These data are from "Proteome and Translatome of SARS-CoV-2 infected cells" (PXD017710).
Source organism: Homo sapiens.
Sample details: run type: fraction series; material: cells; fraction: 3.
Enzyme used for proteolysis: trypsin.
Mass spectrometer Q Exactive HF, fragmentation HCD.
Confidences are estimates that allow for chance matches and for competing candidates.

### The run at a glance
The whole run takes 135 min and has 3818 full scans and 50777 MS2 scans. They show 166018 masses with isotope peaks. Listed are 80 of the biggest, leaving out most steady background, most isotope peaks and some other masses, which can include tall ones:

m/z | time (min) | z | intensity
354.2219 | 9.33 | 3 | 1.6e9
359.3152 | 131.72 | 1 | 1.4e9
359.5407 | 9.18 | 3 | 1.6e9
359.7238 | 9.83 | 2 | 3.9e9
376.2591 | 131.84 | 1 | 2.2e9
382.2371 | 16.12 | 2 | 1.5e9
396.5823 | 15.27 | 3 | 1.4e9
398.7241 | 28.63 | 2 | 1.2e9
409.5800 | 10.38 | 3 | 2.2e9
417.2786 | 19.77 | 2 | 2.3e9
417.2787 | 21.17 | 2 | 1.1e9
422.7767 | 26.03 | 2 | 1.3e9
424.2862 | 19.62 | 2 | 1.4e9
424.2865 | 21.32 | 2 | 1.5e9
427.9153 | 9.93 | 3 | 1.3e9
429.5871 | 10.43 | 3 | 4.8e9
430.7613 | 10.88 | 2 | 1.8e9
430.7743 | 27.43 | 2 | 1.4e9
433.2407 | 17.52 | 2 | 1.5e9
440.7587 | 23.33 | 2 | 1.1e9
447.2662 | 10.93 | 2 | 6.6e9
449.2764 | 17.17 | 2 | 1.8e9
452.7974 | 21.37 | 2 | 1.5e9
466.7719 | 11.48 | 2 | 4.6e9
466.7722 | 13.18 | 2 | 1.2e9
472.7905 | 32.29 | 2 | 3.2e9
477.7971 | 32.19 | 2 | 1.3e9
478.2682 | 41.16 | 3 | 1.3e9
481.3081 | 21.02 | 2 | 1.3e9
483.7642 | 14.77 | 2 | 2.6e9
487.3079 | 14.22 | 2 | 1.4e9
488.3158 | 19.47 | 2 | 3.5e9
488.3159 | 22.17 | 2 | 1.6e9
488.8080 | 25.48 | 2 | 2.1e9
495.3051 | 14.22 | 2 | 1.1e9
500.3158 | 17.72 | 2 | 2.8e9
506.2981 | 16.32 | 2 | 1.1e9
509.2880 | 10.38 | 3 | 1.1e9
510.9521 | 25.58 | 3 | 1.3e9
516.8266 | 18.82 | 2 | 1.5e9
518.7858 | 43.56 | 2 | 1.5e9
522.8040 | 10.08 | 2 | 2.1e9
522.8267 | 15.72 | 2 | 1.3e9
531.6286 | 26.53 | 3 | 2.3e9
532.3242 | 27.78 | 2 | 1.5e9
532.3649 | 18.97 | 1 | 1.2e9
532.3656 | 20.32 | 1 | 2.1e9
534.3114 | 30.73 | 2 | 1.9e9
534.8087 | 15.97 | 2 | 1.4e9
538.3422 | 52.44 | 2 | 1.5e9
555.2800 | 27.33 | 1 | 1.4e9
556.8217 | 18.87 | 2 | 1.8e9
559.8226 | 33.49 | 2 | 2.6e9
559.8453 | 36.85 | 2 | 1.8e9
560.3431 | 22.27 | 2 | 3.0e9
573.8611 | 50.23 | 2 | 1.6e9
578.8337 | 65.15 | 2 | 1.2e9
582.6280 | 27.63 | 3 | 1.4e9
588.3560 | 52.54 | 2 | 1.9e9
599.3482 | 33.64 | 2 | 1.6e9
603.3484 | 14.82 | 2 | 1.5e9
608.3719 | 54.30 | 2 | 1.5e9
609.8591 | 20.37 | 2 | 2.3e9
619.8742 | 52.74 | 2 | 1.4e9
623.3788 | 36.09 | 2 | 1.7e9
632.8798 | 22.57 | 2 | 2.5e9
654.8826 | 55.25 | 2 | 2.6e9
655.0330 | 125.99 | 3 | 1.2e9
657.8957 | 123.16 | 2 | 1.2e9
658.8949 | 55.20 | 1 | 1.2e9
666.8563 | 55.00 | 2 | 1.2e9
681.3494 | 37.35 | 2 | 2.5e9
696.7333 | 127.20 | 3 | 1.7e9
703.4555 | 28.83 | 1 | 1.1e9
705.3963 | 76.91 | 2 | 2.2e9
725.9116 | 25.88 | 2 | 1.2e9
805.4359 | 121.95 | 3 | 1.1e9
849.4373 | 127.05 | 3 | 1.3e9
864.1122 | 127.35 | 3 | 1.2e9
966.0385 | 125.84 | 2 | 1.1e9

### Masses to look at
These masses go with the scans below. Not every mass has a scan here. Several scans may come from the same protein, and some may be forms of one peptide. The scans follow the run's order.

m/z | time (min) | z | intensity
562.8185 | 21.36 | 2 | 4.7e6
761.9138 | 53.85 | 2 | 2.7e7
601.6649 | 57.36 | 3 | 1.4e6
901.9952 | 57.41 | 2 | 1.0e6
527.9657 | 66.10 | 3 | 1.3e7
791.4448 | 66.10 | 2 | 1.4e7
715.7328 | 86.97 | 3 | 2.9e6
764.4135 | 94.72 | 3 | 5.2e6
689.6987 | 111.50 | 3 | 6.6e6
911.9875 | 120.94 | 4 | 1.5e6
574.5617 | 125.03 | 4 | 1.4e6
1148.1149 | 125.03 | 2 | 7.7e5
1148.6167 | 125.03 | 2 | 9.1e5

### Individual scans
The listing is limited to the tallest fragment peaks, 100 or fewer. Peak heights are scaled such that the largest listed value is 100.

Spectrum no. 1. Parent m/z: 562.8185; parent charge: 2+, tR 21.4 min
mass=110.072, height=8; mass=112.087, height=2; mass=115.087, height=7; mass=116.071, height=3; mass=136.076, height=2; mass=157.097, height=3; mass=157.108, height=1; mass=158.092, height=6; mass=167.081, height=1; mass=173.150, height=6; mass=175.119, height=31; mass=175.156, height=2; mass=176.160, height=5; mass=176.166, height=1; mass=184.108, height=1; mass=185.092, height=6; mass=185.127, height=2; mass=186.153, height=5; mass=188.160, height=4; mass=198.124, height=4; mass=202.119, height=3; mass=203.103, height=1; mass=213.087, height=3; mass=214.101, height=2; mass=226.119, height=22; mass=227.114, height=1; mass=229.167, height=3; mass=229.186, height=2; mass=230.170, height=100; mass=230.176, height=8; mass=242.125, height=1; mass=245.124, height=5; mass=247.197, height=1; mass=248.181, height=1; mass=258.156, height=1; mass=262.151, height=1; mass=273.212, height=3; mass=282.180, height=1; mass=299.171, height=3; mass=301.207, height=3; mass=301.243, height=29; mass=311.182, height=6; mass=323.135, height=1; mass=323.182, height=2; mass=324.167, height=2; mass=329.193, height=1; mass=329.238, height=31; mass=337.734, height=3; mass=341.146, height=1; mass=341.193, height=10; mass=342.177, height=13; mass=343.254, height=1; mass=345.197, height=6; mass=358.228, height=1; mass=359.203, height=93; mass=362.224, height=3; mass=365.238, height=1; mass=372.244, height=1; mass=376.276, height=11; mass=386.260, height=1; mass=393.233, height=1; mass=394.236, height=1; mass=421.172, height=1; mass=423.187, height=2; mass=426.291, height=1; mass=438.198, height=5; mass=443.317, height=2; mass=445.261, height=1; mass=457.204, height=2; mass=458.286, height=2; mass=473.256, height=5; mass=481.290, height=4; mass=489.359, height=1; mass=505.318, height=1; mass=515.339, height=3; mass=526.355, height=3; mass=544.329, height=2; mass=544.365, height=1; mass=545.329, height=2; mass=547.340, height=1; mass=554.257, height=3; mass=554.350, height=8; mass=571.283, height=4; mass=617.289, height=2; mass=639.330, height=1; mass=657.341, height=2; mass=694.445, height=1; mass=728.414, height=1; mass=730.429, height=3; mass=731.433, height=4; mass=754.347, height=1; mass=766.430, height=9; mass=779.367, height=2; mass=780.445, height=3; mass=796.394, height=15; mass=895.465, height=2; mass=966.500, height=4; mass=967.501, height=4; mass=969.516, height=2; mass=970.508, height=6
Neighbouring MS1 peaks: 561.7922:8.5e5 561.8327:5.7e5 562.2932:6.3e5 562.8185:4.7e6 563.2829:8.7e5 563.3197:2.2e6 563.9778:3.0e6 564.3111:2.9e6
Peptide matches:
* [TMT6plex]-VPQPDPSR (prob. 99%)
Peak labels:
230.17	cleaved tag
359.20	y3
175.12	y1
329.24	b1
301.24	a1
226.12	PQ internal
796.39	y7
342.18	y3-NH3
341.19	y3-H2O
766.43	b5
554.35	b3
158.09	y1-NH3
185.09	PS internal
438.20	PQPD internal
245.12	y2-NH3
198.12	PQ-CO internal
571.28	y5
157.10	PS-CO internal
554.26	y5-NH3
213.09	PD internal
526.36	a3
112.09	imm. R-NH3
779.37	y7-NH3
457.20	y4-NH3
262.15	y2
167.08	PS-H2O internal
341.15	QPD internal
157.11	y1-H2O
426.29	b2

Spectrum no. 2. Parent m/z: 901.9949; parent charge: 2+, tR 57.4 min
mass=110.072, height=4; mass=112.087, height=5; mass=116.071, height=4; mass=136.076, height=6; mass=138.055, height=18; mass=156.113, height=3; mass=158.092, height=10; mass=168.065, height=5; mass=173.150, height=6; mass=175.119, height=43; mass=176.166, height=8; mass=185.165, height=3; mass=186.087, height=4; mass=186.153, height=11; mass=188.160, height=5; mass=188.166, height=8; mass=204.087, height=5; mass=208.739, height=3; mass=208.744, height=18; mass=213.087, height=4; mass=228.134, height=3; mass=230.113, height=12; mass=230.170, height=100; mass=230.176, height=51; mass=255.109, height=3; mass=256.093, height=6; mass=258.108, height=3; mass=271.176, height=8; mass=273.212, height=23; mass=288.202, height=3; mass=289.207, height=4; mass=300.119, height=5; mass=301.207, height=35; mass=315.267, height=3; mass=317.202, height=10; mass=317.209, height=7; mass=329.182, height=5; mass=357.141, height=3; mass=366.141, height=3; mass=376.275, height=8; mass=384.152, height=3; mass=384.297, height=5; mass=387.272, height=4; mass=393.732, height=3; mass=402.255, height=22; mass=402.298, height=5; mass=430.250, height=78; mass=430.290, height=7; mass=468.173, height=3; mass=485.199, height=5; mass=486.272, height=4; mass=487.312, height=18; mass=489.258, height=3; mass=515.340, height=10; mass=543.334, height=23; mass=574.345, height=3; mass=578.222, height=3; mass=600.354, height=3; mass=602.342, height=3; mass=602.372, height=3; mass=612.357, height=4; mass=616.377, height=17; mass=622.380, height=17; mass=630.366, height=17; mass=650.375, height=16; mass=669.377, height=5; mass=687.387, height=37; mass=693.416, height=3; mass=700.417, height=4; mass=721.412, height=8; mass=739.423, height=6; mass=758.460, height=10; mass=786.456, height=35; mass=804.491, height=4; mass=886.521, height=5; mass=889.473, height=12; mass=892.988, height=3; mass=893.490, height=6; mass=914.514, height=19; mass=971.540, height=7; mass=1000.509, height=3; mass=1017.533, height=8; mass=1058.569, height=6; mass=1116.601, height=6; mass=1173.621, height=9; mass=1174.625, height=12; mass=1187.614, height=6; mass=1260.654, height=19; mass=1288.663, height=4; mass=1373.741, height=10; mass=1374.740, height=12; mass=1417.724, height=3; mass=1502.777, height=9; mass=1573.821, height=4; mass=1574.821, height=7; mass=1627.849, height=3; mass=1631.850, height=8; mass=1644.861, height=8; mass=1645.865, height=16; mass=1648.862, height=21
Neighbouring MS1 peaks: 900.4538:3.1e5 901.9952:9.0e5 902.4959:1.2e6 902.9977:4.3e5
Peptide matches:
* [TMT6plex]-AEISGVQGSETQVLR (prob. 99%)
Peak labels:
230.17	cleaved tag
430.25	b2
175.12	y1
687.39	b5
786.46	b6
301.21	b1
273.21	a1
543.33	b3
402.26	a2
914.51	b7
1260.65	y12
630.37	b4
616.38	y5
230.11	TQ internal
1374.74	y13 13C
1174.63	y11 13C
889.47	y8
758.46	a6
515.34	a3
158.09	y1-NH3
1373.74	y13
1502.78	y14
1173.62	y11
271.18	y2-NH3
1017.53	y9
971.54	b8
893.49	p-H2O^2+ 13C
1058.57	b9
1116.60	y10
1187.61	b10
886.52	a7
669.38	b5-H2O
329.18	TQV internal
112.09	imm. R-NH3
186.09	QG internal
1288.66	b11
387.27	y3
612.36	b4-H2O
1000.51	y9-NH3
892.99	p-H2O^2+
602.37	a4
228.13	VQ internal
288.20	y2

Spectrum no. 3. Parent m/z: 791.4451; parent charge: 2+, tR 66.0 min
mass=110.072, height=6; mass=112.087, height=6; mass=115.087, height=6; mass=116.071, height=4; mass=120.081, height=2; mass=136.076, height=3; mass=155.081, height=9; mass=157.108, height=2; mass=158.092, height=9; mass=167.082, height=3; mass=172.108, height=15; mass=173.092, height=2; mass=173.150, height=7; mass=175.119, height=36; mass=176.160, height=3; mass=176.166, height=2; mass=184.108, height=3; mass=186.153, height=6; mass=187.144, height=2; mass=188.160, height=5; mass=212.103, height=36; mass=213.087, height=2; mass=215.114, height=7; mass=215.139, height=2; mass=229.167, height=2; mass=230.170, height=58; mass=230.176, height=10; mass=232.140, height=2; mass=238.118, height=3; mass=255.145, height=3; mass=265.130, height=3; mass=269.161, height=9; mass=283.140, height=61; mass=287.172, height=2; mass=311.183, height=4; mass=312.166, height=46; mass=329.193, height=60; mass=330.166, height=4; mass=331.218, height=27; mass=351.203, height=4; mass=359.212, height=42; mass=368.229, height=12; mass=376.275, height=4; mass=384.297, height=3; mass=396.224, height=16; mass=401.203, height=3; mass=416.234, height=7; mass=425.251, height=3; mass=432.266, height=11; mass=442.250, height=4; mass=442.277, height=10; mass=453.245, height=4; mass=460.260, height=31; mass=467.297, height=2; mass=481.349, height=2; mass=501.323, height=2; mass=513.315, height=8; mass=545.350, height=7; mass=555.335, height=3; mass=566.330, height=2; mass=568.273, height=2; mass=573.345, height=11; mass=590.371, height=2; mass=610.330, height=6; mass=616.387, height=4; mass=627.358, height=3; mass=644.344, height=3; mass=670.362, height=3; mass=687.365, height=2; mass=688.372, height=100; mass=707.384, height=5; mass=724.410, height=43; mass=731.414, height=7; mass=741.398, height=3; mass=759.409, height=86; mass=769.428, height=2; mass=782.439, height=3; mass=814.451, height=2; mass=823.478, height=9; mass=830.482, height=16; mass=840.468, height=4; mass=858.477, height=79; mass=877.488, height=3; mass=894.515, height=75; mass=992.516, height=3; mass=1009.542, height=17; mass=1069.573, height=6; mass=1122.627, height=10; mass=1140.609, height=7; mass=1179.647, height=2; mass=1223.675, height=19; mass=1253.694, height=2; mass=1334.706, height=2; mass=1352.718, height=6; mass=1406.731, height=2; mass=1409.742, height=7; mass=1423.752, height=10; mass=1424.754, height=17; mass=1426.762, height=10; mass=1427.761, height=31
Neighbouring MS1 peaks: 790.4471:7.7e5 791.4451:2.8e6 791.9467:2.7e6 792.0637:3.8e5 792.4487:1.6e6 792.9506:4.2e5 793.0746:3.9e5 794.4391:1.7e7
Peptide matches:
* [TMT6plex]-ETIDAVPNAIPGR (prob. 99%)
Peak labels:
688.37	b4
759.41	b5
858.48	b6
894.52	y9
283.14	PNA internal
329.19	y3
230.17	cleaved tag
312.17	y3-NH3
724.41	y7
359.21	b1
212.10	PN internal
175.12	y1
460.26	b2
331.22	a1
1223.68	y12
1009.54	y10
396.22	PNAI internal
830.48	a6
573.35	b3
432.27	a2
1122.63	y11
442.28	y4
823.48	y8
158.09	y1-NH3
155.08	PG internal
513.32	y5
215.11	y2-NH3
545.35	a3
1140.61	b9
731.41	a5
1069.57	b8
610.33	y6-NH3
112.09	imm. R-NH3
707.38	y7-NH3
442.25	b2-H2O
311.18	y3-H2O
840.47	b6-H2O
330.17	TID internal
401.20	TIDA internal
184.11	PN-CO internal
992.52	y10-NH3
425.25	y4-NH3
670.36	b4-H2O
627.36	y6
782.44	p-H2O^2+
555.34	b3-H2O
877.49	y9-NH3
741.40	b5-H2O
1253.69	b10
232.14	y2
187.14	TI-CO internal
157.11	y1-H2O
215.14	TI internal

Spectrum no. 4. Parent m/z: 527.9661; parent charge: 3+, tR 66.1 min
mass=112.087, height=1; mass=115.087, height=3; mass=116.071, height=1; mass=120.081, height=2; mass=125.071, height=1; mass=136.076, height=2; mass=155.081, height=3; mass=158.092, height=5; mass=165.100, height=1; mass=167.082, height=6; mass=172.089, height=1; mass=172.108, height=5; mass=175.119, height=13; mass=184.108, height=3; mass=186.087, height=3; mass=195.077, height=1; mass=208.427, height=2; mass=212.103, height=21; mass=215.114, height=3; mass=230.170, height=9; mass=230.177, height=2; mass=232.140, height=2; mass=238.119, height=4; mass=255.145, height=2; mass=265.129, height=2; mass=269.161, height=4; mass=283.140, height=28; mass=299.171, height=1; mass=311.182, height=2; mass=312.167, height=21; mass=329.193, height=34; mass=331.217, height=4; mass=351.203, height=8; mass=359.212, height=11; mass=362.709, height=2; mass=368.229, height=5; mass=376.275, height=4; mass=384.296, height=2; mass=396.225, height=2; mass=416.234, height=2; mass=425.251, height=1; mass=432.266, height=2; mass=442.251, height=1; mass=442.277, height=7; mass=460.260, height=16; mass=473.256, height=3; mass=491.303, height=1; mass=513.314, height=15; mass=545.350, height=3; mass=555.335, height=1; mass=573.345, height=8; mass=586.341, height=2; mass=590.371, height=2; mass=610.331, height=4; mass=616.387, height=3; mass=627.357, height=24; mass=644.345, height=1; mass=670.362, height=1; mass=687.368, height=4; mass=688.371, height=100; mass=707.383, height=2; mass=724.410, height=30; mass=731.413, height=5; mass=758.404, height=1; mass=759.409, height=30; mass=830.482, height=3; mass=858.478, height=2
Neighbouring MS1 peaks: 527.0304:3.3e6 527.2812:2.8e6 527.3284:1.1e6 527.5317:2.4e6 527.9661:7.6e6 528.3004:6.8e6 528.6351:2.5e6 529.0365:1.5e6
Same neutral mass as scan 3, at another charge and at about the same time. Recurring here: scan 3's b6, y1, y2, y3, y4, y5, y6 and y7.
Peptide matches:
* [TMT6plex]-ETIDAVPNAIPGR (prob. 99%)
Peak labels:
688.37	b4
329.19	y3
759.41	b5
724.41	y7
283.14	PNA internal
627.36	y6
212.10	PN internal
312.17	y3-NH3
460.26	b2
513.31	y5
175.12	y1
359.21	b1
230.17	cleaved tag
573.35	b3
442.28	y4
158.09	y1-NH3
731.41	a5
610.33	y6-NH3
331.22	a1
184.11	PN-CO internal
545.35	a3
186.09	NA internal
155.08	PG internal
830.48	a6
215.11	y2-NH3
858.48	b6
432.27	a2
396.23	PNAI internal
707.38	y7-NH3
362.71	y7^2+
232.14	y2
311.18	y3-H2O
670.36	b4-H2O
442.25	b2-H2O
299.17	NAI internal
555.34	b3-H2O
112.09	imm. R-NH3
165.10	y3^2+
425.25	y4-NH3

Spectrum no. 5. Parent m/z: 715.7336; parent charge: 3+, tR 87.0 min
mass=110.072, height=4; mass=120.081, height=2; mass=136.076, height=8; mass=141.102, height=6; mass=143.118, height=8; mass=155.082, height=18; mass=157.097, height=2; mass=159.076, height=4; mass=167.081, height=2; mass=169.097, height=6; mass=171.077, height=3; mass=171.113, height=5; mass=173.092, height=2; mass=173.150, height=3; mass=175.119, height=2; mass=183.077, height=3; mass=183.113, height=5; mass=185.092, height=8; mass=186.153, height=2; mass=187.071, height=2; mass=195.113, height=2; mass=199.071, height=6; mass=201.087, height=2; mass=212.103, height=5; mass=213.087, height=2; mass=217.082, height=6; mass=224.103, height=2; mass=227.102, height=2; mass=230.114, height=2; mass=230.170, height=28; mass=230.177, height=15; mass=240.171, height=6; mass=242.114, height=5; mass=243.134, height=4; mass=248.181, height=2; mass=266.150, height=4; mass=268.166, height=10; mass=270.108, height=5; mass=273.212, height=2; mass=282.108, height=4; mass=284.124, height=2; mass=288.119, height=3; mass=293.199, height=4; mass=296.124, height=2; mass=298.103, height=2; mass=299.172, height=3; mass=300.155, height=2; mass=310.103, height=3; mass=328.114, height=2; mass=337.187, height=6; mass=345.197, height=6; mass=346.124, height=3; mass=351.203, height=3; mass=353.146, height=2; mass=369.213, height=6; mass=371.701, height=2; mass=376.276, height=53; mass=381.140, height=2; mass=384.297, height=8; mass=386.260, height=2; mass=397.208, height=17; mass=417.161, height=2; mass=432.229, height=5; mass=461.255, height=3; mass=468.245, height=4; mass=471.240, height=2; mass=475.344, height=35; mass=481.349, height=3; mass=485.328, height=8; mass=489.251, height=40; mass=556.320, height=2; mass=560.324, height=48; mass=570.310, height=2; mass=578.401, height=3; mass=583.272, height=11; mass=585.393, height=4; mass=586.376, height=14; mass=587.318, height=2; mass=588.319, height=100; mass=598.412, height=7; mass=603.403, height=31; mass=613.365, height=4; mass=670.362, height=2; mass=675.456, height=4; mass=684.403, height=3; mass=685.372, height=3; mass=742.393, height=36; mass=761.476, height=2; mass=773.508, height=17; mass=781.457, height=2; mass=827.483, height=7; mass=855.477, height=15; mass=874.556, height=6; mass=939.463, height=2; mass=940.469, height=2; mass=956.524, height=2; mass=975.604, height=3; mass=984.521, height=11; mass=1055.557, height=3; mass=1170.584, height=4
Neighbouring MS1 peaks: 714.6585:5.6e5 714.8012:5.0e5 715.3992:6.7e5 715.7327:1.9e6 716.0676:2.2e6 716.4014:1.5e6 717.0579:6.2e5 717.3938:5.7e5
Peptide matches:
* [TMT6plex]-DSGVPGLEADTTGIQVK[TMT6plex] (prob. 99%)
Peak labels:
588.32	b4
376.28	y1
560.32	a4
489.25	b3
742.39	b6
475.34	y2
603.40	y3
230.17	cleaved tag
155.08	PG internal
397.21	PGLE internal
773.51	y5
855.48	b7
586.38	y3-NH3
583.27	PGLEAD internal
984.52	b8
268.17	PGL internal
143.12	GL-CO internal
827.48	a7
874.56	y6
217.08	DT internal
345.20	b1
199.07	DT-H2O internal
270.11	ADT-H2O internal
171.11	GL internal
432.23	b2
585.39	y3-H2O
468.25	PGLEA internal
1170.58	b10
243.13	LE internal
159.08	TG internal
461.26	a3
299.17	GIQ internal
1055.56	b9
685.37	b5
288.12	ADT internal
183.08	EA-H2O internal
975.60	y7
187.07	AD internal
956.52	a8
570.31	b4-H2O
173.09	EA-CO internal
417.16	EADT internal
300.16	GLE internal
471.24	b3-H2O
201.09	EA internal
157.10	GV internal

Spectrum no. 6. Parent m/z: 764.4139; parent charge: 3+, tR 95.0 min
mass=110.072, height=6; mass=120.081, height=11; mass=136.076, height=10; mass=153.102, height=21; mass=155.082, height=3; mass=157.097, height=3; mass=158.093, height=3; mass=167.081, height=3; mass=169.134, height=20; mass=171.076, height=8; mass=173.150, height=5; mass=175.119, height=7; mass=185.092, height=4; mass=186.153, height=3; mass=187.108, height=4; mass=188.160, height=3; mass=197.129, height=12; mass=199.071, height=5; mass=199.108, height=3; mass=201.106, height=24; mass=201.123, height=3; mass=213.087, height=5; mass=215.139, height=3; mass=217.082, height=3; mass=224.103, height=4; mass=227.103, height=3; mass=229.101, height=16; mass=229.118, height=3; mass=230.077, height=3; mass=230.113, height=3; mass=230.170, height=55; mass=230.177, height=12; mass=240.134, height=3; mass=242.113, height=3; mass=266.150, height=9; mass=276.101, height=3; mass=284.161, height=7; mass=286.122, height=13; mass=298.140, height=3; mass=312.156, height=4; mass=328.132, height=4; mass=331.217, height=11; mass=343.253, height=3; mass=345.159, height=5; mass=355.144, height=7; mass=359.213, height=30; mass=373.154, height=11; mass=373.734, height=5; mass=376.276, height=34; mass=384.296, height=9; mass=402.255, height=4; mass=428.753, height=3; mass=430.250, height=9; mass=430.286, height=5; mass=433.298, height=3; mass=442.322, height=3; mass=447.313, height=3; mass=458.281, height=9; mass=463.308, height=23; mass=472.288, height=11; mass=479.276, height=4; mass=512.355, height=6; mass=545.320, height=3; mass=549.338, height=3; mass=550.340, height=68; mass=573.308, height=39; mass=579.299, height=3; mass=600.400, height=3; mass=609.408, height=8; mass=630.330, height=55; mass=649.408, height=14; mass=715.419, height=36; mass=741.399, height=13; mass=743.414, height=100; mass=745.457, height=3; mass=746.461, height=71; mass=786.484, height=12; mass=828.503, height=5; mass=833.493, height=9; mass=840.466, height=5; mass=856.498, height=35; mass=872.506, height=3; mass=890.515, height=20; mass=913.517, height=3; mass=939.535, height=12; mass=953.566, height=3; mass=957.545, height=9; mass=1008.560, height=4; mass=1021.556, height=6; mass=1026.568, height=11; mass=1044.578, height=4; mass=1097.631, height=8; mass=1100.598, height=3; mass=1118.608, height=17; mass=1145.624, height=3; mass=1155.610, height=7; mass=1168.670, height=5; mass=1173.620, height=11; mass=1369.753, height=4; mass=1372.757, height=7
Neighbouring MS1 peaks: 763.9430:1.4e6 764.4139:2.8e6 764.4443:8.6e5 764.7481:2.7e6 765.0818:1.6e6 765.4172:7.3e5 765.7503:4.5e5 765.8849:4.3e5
Peptide matches:
* [TMT6plex]-EVDGLLTSEPMGSPVSSK[TMT6plex] (prob. 99%)
Peak labels:
743.41	b5
746.46	y5
550.34	y3
630.33	b4
230.17	cleaved tag
573.31	b3
715.42	a5
856.50	b6
376.28	y1
359.21	b1
201.11	PM-CO internal
463.31	y2
890.52	y7
169.13	PV-CO internal
1118.61	y9
229.10	PM internal
649.41	y4
286.12	PMG internal
197.13	PV internal
939.54	b7-H2O
331.22	a1
373.15	PMGS internal
1026.57	b8-H2O
1173.62	b9
458.28	b2
833.49	y6
957.55	b7
266.15	SPV-H2O internal
1155.61	b9-H2O
284.16	SPV internal
1021.56	y8
828.50	a6
430.29	a2
199.07	SE-H2O internal
373.73	y5^2+
224.10	GSP-H2O internal
1044.58	b8
185.09	SP internal
187.11	VS internal
872.51	y7-H2O
167.08	SP-H2O internal
1145.62	a9
276.10	MGS internal
157.10	SP-CO internal
215.14	LT internal
1100.60	y9-H2O
227.10	EP internal
242.11	GSP internal
217.08	SE internal
199.11	EP-CO internal
Another precursor seems to contribute: [TMT6plex]-EAPVDVLTQIGR, charge 2, m/z 763.94; its peaks: y1 175.12, b2 430.25, b5 741.40, y7 786.48, b6 840.47, y10 1097.63, y11 1168.67

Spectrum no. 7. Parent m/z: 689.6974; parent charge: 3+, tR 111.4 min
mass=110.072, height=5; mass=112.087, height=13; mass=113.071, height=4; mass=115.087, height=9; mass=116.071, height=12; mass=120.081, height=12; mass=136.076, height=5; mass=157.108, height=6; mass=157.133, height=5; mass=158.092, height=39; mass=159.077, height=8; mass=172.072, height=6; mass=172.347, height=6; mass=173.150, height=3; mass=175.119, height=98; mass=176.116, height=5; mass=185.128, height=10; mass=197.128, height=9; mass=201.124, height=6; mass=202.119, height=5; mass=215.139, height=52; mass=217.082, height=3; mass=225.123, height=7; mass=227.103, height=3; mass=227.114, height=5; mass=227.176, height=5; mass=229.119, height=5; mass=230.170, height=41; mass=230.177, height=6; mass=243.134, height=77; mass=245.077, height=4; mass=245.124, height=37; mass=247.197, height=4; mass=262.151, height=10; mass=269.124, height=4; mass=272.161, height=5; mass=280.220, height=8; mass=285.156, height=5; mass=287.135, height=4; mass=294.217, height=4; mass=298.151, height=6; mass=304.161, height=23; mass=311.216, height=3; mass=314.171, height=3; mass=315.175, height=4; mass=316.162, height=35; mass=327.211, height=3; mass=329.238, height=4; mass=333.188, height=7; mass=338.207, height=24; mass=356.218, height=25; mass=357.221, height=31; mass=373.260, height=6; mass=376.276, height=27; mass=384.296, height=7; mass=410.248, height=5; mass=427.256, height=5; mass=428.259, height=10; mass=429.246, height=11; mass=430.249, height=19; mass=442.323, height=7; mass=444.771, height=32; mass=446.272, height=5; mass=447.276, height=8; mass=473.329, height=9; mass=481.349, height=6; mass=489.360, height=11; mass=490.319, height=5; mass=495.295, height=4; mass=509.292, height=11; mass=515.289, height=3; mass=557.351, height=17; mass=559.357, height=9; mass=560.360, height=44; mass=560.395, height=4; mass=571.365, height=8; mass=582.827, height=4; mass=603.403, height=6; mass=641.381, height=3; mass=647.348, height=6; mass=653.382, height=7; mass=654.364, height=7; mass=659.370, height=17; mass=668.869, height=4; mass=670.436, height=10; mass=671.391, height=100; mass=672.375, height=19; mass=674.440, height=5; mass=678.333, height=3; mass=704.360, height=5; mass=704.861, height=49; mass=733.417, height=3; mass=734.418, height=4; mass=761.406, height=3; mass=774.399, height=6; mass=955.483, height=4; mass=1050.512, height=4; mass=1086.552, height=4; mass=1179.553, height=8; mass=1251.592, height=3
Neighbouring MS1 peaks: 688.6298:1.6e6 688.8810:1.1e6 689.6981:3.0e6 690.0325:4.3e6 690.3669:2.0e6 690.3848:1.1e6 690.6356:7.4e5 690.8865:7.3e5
Peptide matches:
* [TMT6plex]-K[TMT6plex]WDEFEDILEER (prob. 99%)
Peak labels:
175.12	y1
704.86	b7^2+
230.17	cleaved tag
158.09	y1-NH3
444.77	b3^2+
356.22	ILE internal
338.21	ILE-H2O internal
304.16	y2
659.37	y5
112.09	imm. R-NH3
120.08	imm. F
509.29	b4^2+
1179.55	y9
157.11	y1-H2O
647.35	b6^2+
774.40	y6
287.14	y2-NH3
294.22	b1^2+
582.83	b5^2+
1050.51	y8
761.41	b8^2+

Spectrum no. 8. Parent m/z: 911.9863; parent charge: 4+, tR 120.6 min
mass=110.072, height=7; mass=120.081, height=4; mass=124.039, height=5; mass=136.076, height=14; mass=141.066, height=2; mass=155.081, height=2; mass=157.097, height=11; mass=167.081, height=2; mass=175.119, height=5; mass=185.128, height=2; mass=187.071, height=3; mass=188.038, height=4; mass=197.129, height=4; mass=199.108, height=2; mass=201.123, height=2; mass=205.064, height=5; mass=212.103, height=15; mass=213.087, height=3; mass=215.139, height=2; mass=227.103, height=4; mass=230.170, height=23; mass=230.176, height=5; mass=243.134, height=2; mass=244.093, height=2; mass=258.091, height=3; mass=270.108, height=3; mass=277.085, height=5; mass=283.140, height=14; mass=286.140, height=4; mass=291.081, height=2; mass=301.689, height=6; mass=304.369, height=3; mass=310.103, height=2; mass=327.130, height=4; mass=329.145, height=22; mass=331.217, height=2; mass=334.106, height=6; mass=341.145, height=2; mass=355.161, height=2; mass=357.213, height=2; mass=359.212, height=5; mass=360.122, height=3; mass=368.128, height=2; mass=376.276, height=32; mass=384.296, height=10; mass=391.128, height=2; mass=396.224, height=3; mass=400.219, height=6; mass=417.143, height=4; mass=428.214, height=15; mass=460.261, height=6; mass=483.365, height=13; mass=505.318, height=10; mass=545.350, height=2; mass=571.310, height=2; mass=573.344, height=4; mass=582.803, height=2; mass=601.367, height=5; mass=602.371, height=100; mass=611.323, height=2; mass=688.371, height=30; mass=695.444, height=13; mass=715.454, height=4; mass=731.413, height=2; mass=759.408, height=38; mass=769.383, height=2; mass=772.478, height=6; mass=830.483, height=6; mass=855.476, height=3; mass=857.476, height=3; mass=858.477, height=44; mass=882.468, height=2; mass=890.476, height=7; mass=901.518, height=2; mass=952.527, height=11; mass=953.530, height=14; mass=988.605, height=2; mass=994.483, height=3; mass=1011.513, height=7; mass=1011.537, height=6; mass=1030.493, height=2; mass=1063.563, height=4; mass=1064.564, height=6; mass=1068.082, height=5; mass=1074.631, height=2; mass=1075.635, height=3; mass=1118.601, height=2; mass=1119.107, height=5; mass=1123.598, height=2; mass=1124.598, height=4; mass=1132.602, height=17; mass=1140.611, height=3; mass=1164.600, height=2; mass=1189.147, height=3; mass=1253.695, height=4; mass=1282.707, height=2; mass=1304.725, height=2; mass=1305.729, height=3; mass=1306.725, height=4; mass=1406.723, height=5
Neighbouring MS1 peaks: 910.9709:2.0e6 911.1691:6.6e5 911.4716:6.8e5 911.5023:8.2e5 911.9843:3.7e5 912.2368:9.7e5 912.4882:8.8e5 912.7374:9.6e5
Relative to scan 4, this peptide measures about 2063.04 Da heavier. The peaks in common include that scan's b1, b2, b3, b4, b5 and b6.
Peptide matches:
* [TMT6plex]-ETIDAVPNAIPGRTDIELEIYGM[Oxidation]EGIPEK[TMT6plex] (prob. 99%)
Peak labels:
602.37	y3
858.48	b6
759.41	b5
376.28	y1
688.37	b4
230.17	cleaved tag
1132.60	b19^2+
212.10	PN internal
283.14	PNA internal
136.08	imm. Y
505.32	y2
890.48	b15^2+
830.48	a6
1011.54	b17^2+
772.48	y5
301.69	y3^2+
460.26	b2
334.11	GM[Oxidation]E internal
359.21	b1
277.09	M[Oxidation]E internal
1068.08	b18^2+
205.06	GM[Oxidation] internal
573.34	b3
286.14	DAV internal
197.13	VP internal
715.45	y4
227.10	PE internal
1253.70	b10
1140.61	b9
187.07	DA internal
1189.15	b20^2+
396.22	PNAI internal
215.14	TI internal
243.13	IE internal
731.41	a5
368.13	YGM[Oxidation] internal
901.52	y6
331.22	a1
185.13	AI internal
199.11	PE-CO internal
155.08	PG internal
391.13	GM[Oxidation]EG internal
545.35	a3

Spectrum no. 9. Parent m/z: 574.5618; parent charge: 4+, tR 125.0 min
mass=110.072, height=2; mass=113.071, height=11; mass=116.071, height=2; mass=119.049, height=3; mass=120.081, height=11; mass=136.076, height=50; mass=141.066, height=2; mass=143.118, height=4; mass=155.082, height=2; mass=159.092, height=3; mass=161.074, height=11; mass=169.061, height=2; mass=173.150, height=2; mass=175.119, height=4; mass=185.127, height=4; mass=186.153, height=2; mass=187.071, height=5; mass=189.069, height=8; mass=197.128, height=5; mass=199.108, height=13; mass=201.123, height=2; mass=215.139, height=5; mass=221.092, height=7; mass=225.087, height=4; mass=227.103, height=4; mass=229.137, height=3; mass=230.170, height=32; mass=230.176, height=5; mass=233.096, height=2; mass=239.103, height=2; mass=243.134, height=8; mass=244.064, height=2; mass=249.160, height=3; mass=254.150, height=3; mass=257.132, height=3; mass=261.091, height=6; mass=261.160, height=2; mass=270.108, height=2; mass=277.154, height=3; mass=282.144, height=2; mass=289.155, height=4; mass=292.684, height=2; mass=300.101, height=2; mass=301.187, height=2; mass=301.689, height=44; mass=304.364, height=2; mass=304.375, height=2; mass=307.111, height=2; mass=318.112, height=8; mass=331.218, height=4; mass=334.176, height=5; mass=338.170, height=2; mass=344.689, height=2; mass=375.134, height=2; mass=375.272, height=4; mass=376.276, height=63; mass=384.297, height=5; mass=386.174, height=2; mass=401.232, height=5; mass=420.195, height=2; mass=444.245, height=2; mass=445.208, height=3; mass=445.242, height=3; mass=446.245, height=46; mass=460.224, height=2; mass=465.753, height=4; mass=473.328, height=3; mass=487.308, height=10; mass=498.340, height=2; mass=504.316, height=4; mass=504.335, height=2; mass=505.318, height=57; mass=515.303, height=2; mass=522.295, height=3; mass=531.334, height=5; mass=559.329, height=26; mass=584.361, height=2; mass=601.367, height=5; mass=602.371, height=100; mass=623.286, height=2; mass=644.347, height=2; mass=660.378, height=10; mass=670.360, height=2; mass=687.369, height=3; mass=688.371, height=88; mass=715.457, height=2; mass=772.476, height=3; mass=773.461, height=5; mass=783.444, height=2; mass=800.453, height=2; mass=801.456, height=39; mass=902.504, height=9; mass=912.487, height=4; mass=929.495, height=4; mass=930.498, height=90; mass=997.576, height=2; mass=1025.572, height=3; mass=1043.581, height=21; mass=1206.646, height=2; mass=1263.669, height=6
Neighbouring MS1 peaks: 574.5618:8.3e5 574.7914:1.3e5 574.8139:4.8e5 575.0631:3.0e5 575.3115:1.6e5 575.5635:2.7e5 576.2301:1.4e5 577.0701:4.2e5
Relative to scan 8, the neutral mass is about 1349.70 Da lighter. Shared peaks include scan 8's y1, y2, y3, y3^2+, y4 and y5.
Peptide matches:
* [TMT6plex]-TDIELEIYGMEGIPEK[TMT6plex] (prob. 99%)
Peak labels:
602.37	y3
930.50	b6
688.37	b4
376.28	y1
505.32	y2
136.08	imm. Y
446.25	b2
301.69	y3^2+
801.46	b5
230.17	cleaved tag
559.33	b3
1043.58	b7
199.11	PE-CO internal
161.07	GM-CO internal
487.31	y2-H2O
660.38	a4
902.50	a6
243.13	IE internal
318.11	GME internal
189.07	GM internal
221.09	YG internal
261.09	ME internal
1263.67	b9
187.07	EG internal
531.33	a3
773.46	a5
334.18	IYG internal
215.14	IE-CO internal
912.49	b6-H2O
227.10	PE internal
331.22	b1
249.16	IY-CO internal
1025.57	b7-H2O
277.15	IY internal
772.48	y5
1206.65	b8
292.68	y3-H2O^2+
783.44	b5-H2O
169.06	EG-H2O internal
584.36	y3-H2O
375.13	GMEG internal
670.36	b4-H2O
300.10	GME-H2O internal
715.46	y4
233.10	ME-CO internal

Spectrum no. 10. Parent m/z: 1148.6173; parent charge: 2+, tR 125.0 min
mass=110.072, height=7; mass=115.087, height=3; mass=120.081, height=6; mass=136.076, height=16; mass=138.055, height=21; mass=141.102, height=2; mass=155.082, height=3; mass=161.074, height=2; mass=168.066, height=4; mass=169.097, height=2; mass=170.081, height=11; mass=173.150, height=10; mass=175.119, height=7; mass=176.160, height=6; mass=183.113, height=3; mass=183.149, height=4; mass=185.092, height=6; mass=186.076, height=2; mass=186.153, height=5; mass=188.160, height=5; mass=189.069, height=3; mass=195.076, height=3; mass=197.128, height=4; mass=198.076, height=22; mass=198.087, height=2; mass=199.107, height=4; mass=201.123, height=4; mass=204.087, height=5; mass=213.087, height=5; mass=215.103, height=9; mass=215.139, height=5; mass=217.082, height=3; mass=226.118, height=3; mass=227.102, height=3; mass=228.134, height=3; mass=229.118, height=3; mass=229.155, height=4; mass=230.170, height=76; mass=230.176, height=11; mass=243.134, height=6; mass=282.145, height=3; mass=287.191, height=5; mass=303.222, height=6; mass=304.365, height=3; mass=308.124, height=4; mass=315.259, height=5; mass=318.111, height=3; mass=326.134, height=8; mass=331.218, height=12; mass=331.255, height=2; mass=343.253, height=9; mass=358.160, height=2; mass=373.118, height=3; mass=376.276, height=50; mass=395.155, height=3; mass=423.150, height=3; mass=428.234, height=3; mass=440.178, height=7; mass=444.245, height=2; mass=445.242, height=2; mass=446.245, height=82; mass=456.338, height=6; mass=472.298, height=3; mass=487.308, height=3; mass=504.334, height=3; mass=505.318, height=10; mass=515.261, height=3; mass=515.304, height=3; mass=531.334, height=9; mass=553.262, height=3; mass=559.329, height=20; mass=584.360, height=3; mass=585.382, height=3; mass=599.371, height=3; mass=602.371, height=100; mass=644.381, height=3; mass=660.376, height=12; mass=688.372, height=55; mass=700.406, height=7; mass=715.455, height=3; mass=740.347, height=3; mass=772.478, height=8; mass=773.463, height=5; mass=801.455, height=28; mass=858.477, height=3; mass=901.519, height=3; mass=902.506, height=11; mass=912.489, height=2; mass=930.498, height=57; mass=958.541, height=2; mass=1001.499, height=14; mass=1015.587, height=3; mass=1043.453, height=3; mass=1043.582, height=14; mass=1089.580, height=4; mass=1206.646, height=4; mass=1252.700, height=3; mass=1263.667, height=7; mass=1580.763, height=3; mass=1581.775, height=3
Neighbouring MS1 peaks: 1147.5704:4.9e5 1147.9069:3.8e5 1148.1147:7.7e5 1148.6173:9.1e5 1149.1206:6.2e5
Peptide matches:
* [TMT6plex]-TDIELEIYGMEGIPEK[TMT6plex] via the M+1 peak (prob. 99%)
Peak labels:
602.37	y3
446.25	b2
230.17	cleaved tag
930.50	b6
688.37	b4
376.28	y1
801.46	b5
559.33	b3
136.08	imm. Y
1043.58	b7
331.22	b1
660.38	a4
902.51	a6
505.32	y2
531.33	a3
772.48	y5
1263.67	b9
243.13	IE internal
303.22	a1
773.46	a5
215.14	IE-CO internal
1206.65	b8
201.12	DI-CO internal
199.11	PE-CO internal
1089.58	y8
1015.59	a7
901.52	y6
715.46	y4
1581.78	b12 13C
428.23	b2-H2O
318.11	GME internal
189.07	GM internal
229.12	DI internal
227.10	PE internal
1580.76	b12
487.31	y2-H2O
584.36	y3-H2O
358.16	DIE internal
912.49	b6-H2O
161.07	GM-CO internal

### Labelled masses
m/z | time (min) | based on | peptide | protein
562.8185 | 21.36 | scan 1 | [TMT6plex]-VPQPDPSR | EHBP1L1
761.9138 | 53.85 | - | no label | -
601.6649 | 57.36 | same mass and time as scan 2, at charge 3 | [TMT6plex]-AEISGVQGSETQVLR | EHBP1L1
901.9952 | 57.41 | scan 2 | [TMT6plex]-AEISGVQGSETQVLR | EHBP1L1
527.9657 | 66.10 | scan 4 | [TMT6plex]-ETIDAVPNAIPGR | ZNF207
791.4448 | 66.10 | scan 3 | [TMT6plex]-ETIDAVPNAIPGR | ZNF207
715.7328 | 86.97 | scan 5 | [TMT6plex]-DSGVPGLEADTTGIQVK[TMT6plex] | EHBP1L1
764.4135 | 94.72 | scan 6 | [TMT6plex]-EVDGLLTSEPMGSPVSSK[TMT6plex] | ATXN2L
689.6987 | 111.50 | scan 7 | [TMT6plex]-K[TMT6plex]WDEFEDILEER | GNPAT
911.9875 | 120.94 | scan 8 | [TMT6plex]-ETIDAVPNAIPGRTDIELEIYGM[Oxidation]EGIPEK[TMT6plex] | ZNF207
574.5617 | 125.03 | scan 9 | [TMT6plex]-TDIELEIYGMEGIPEK[TMT6plex] | ZNF207
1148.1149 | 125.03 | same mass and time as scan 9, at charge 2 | [TMT6plex]-TDIELEIYGMEGIPEK[TMT6plex] | ZNF207
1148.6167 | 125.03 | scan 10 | [TMT6plex]-TDIELEIYGMEGIPEK[TMT6plex] via the M+1 peak | ZNF207

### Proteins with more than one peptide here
- Scans 1, 2 and 5: 3 peptides of EH domain-binding protein 1-like protein 1 (EHBP1L1, Q8N3D4). These scans cover residues 208-215, 783-799 and 919-933 of its 1523 residues.
- Scans 3, 4, 8, 9 and 10: 3 peptides of BUB3-interacting and GLEBS motif-containing protein ZNF207 (ZNF207, O43670). These scans cover residues 60-88 of its 478 residues.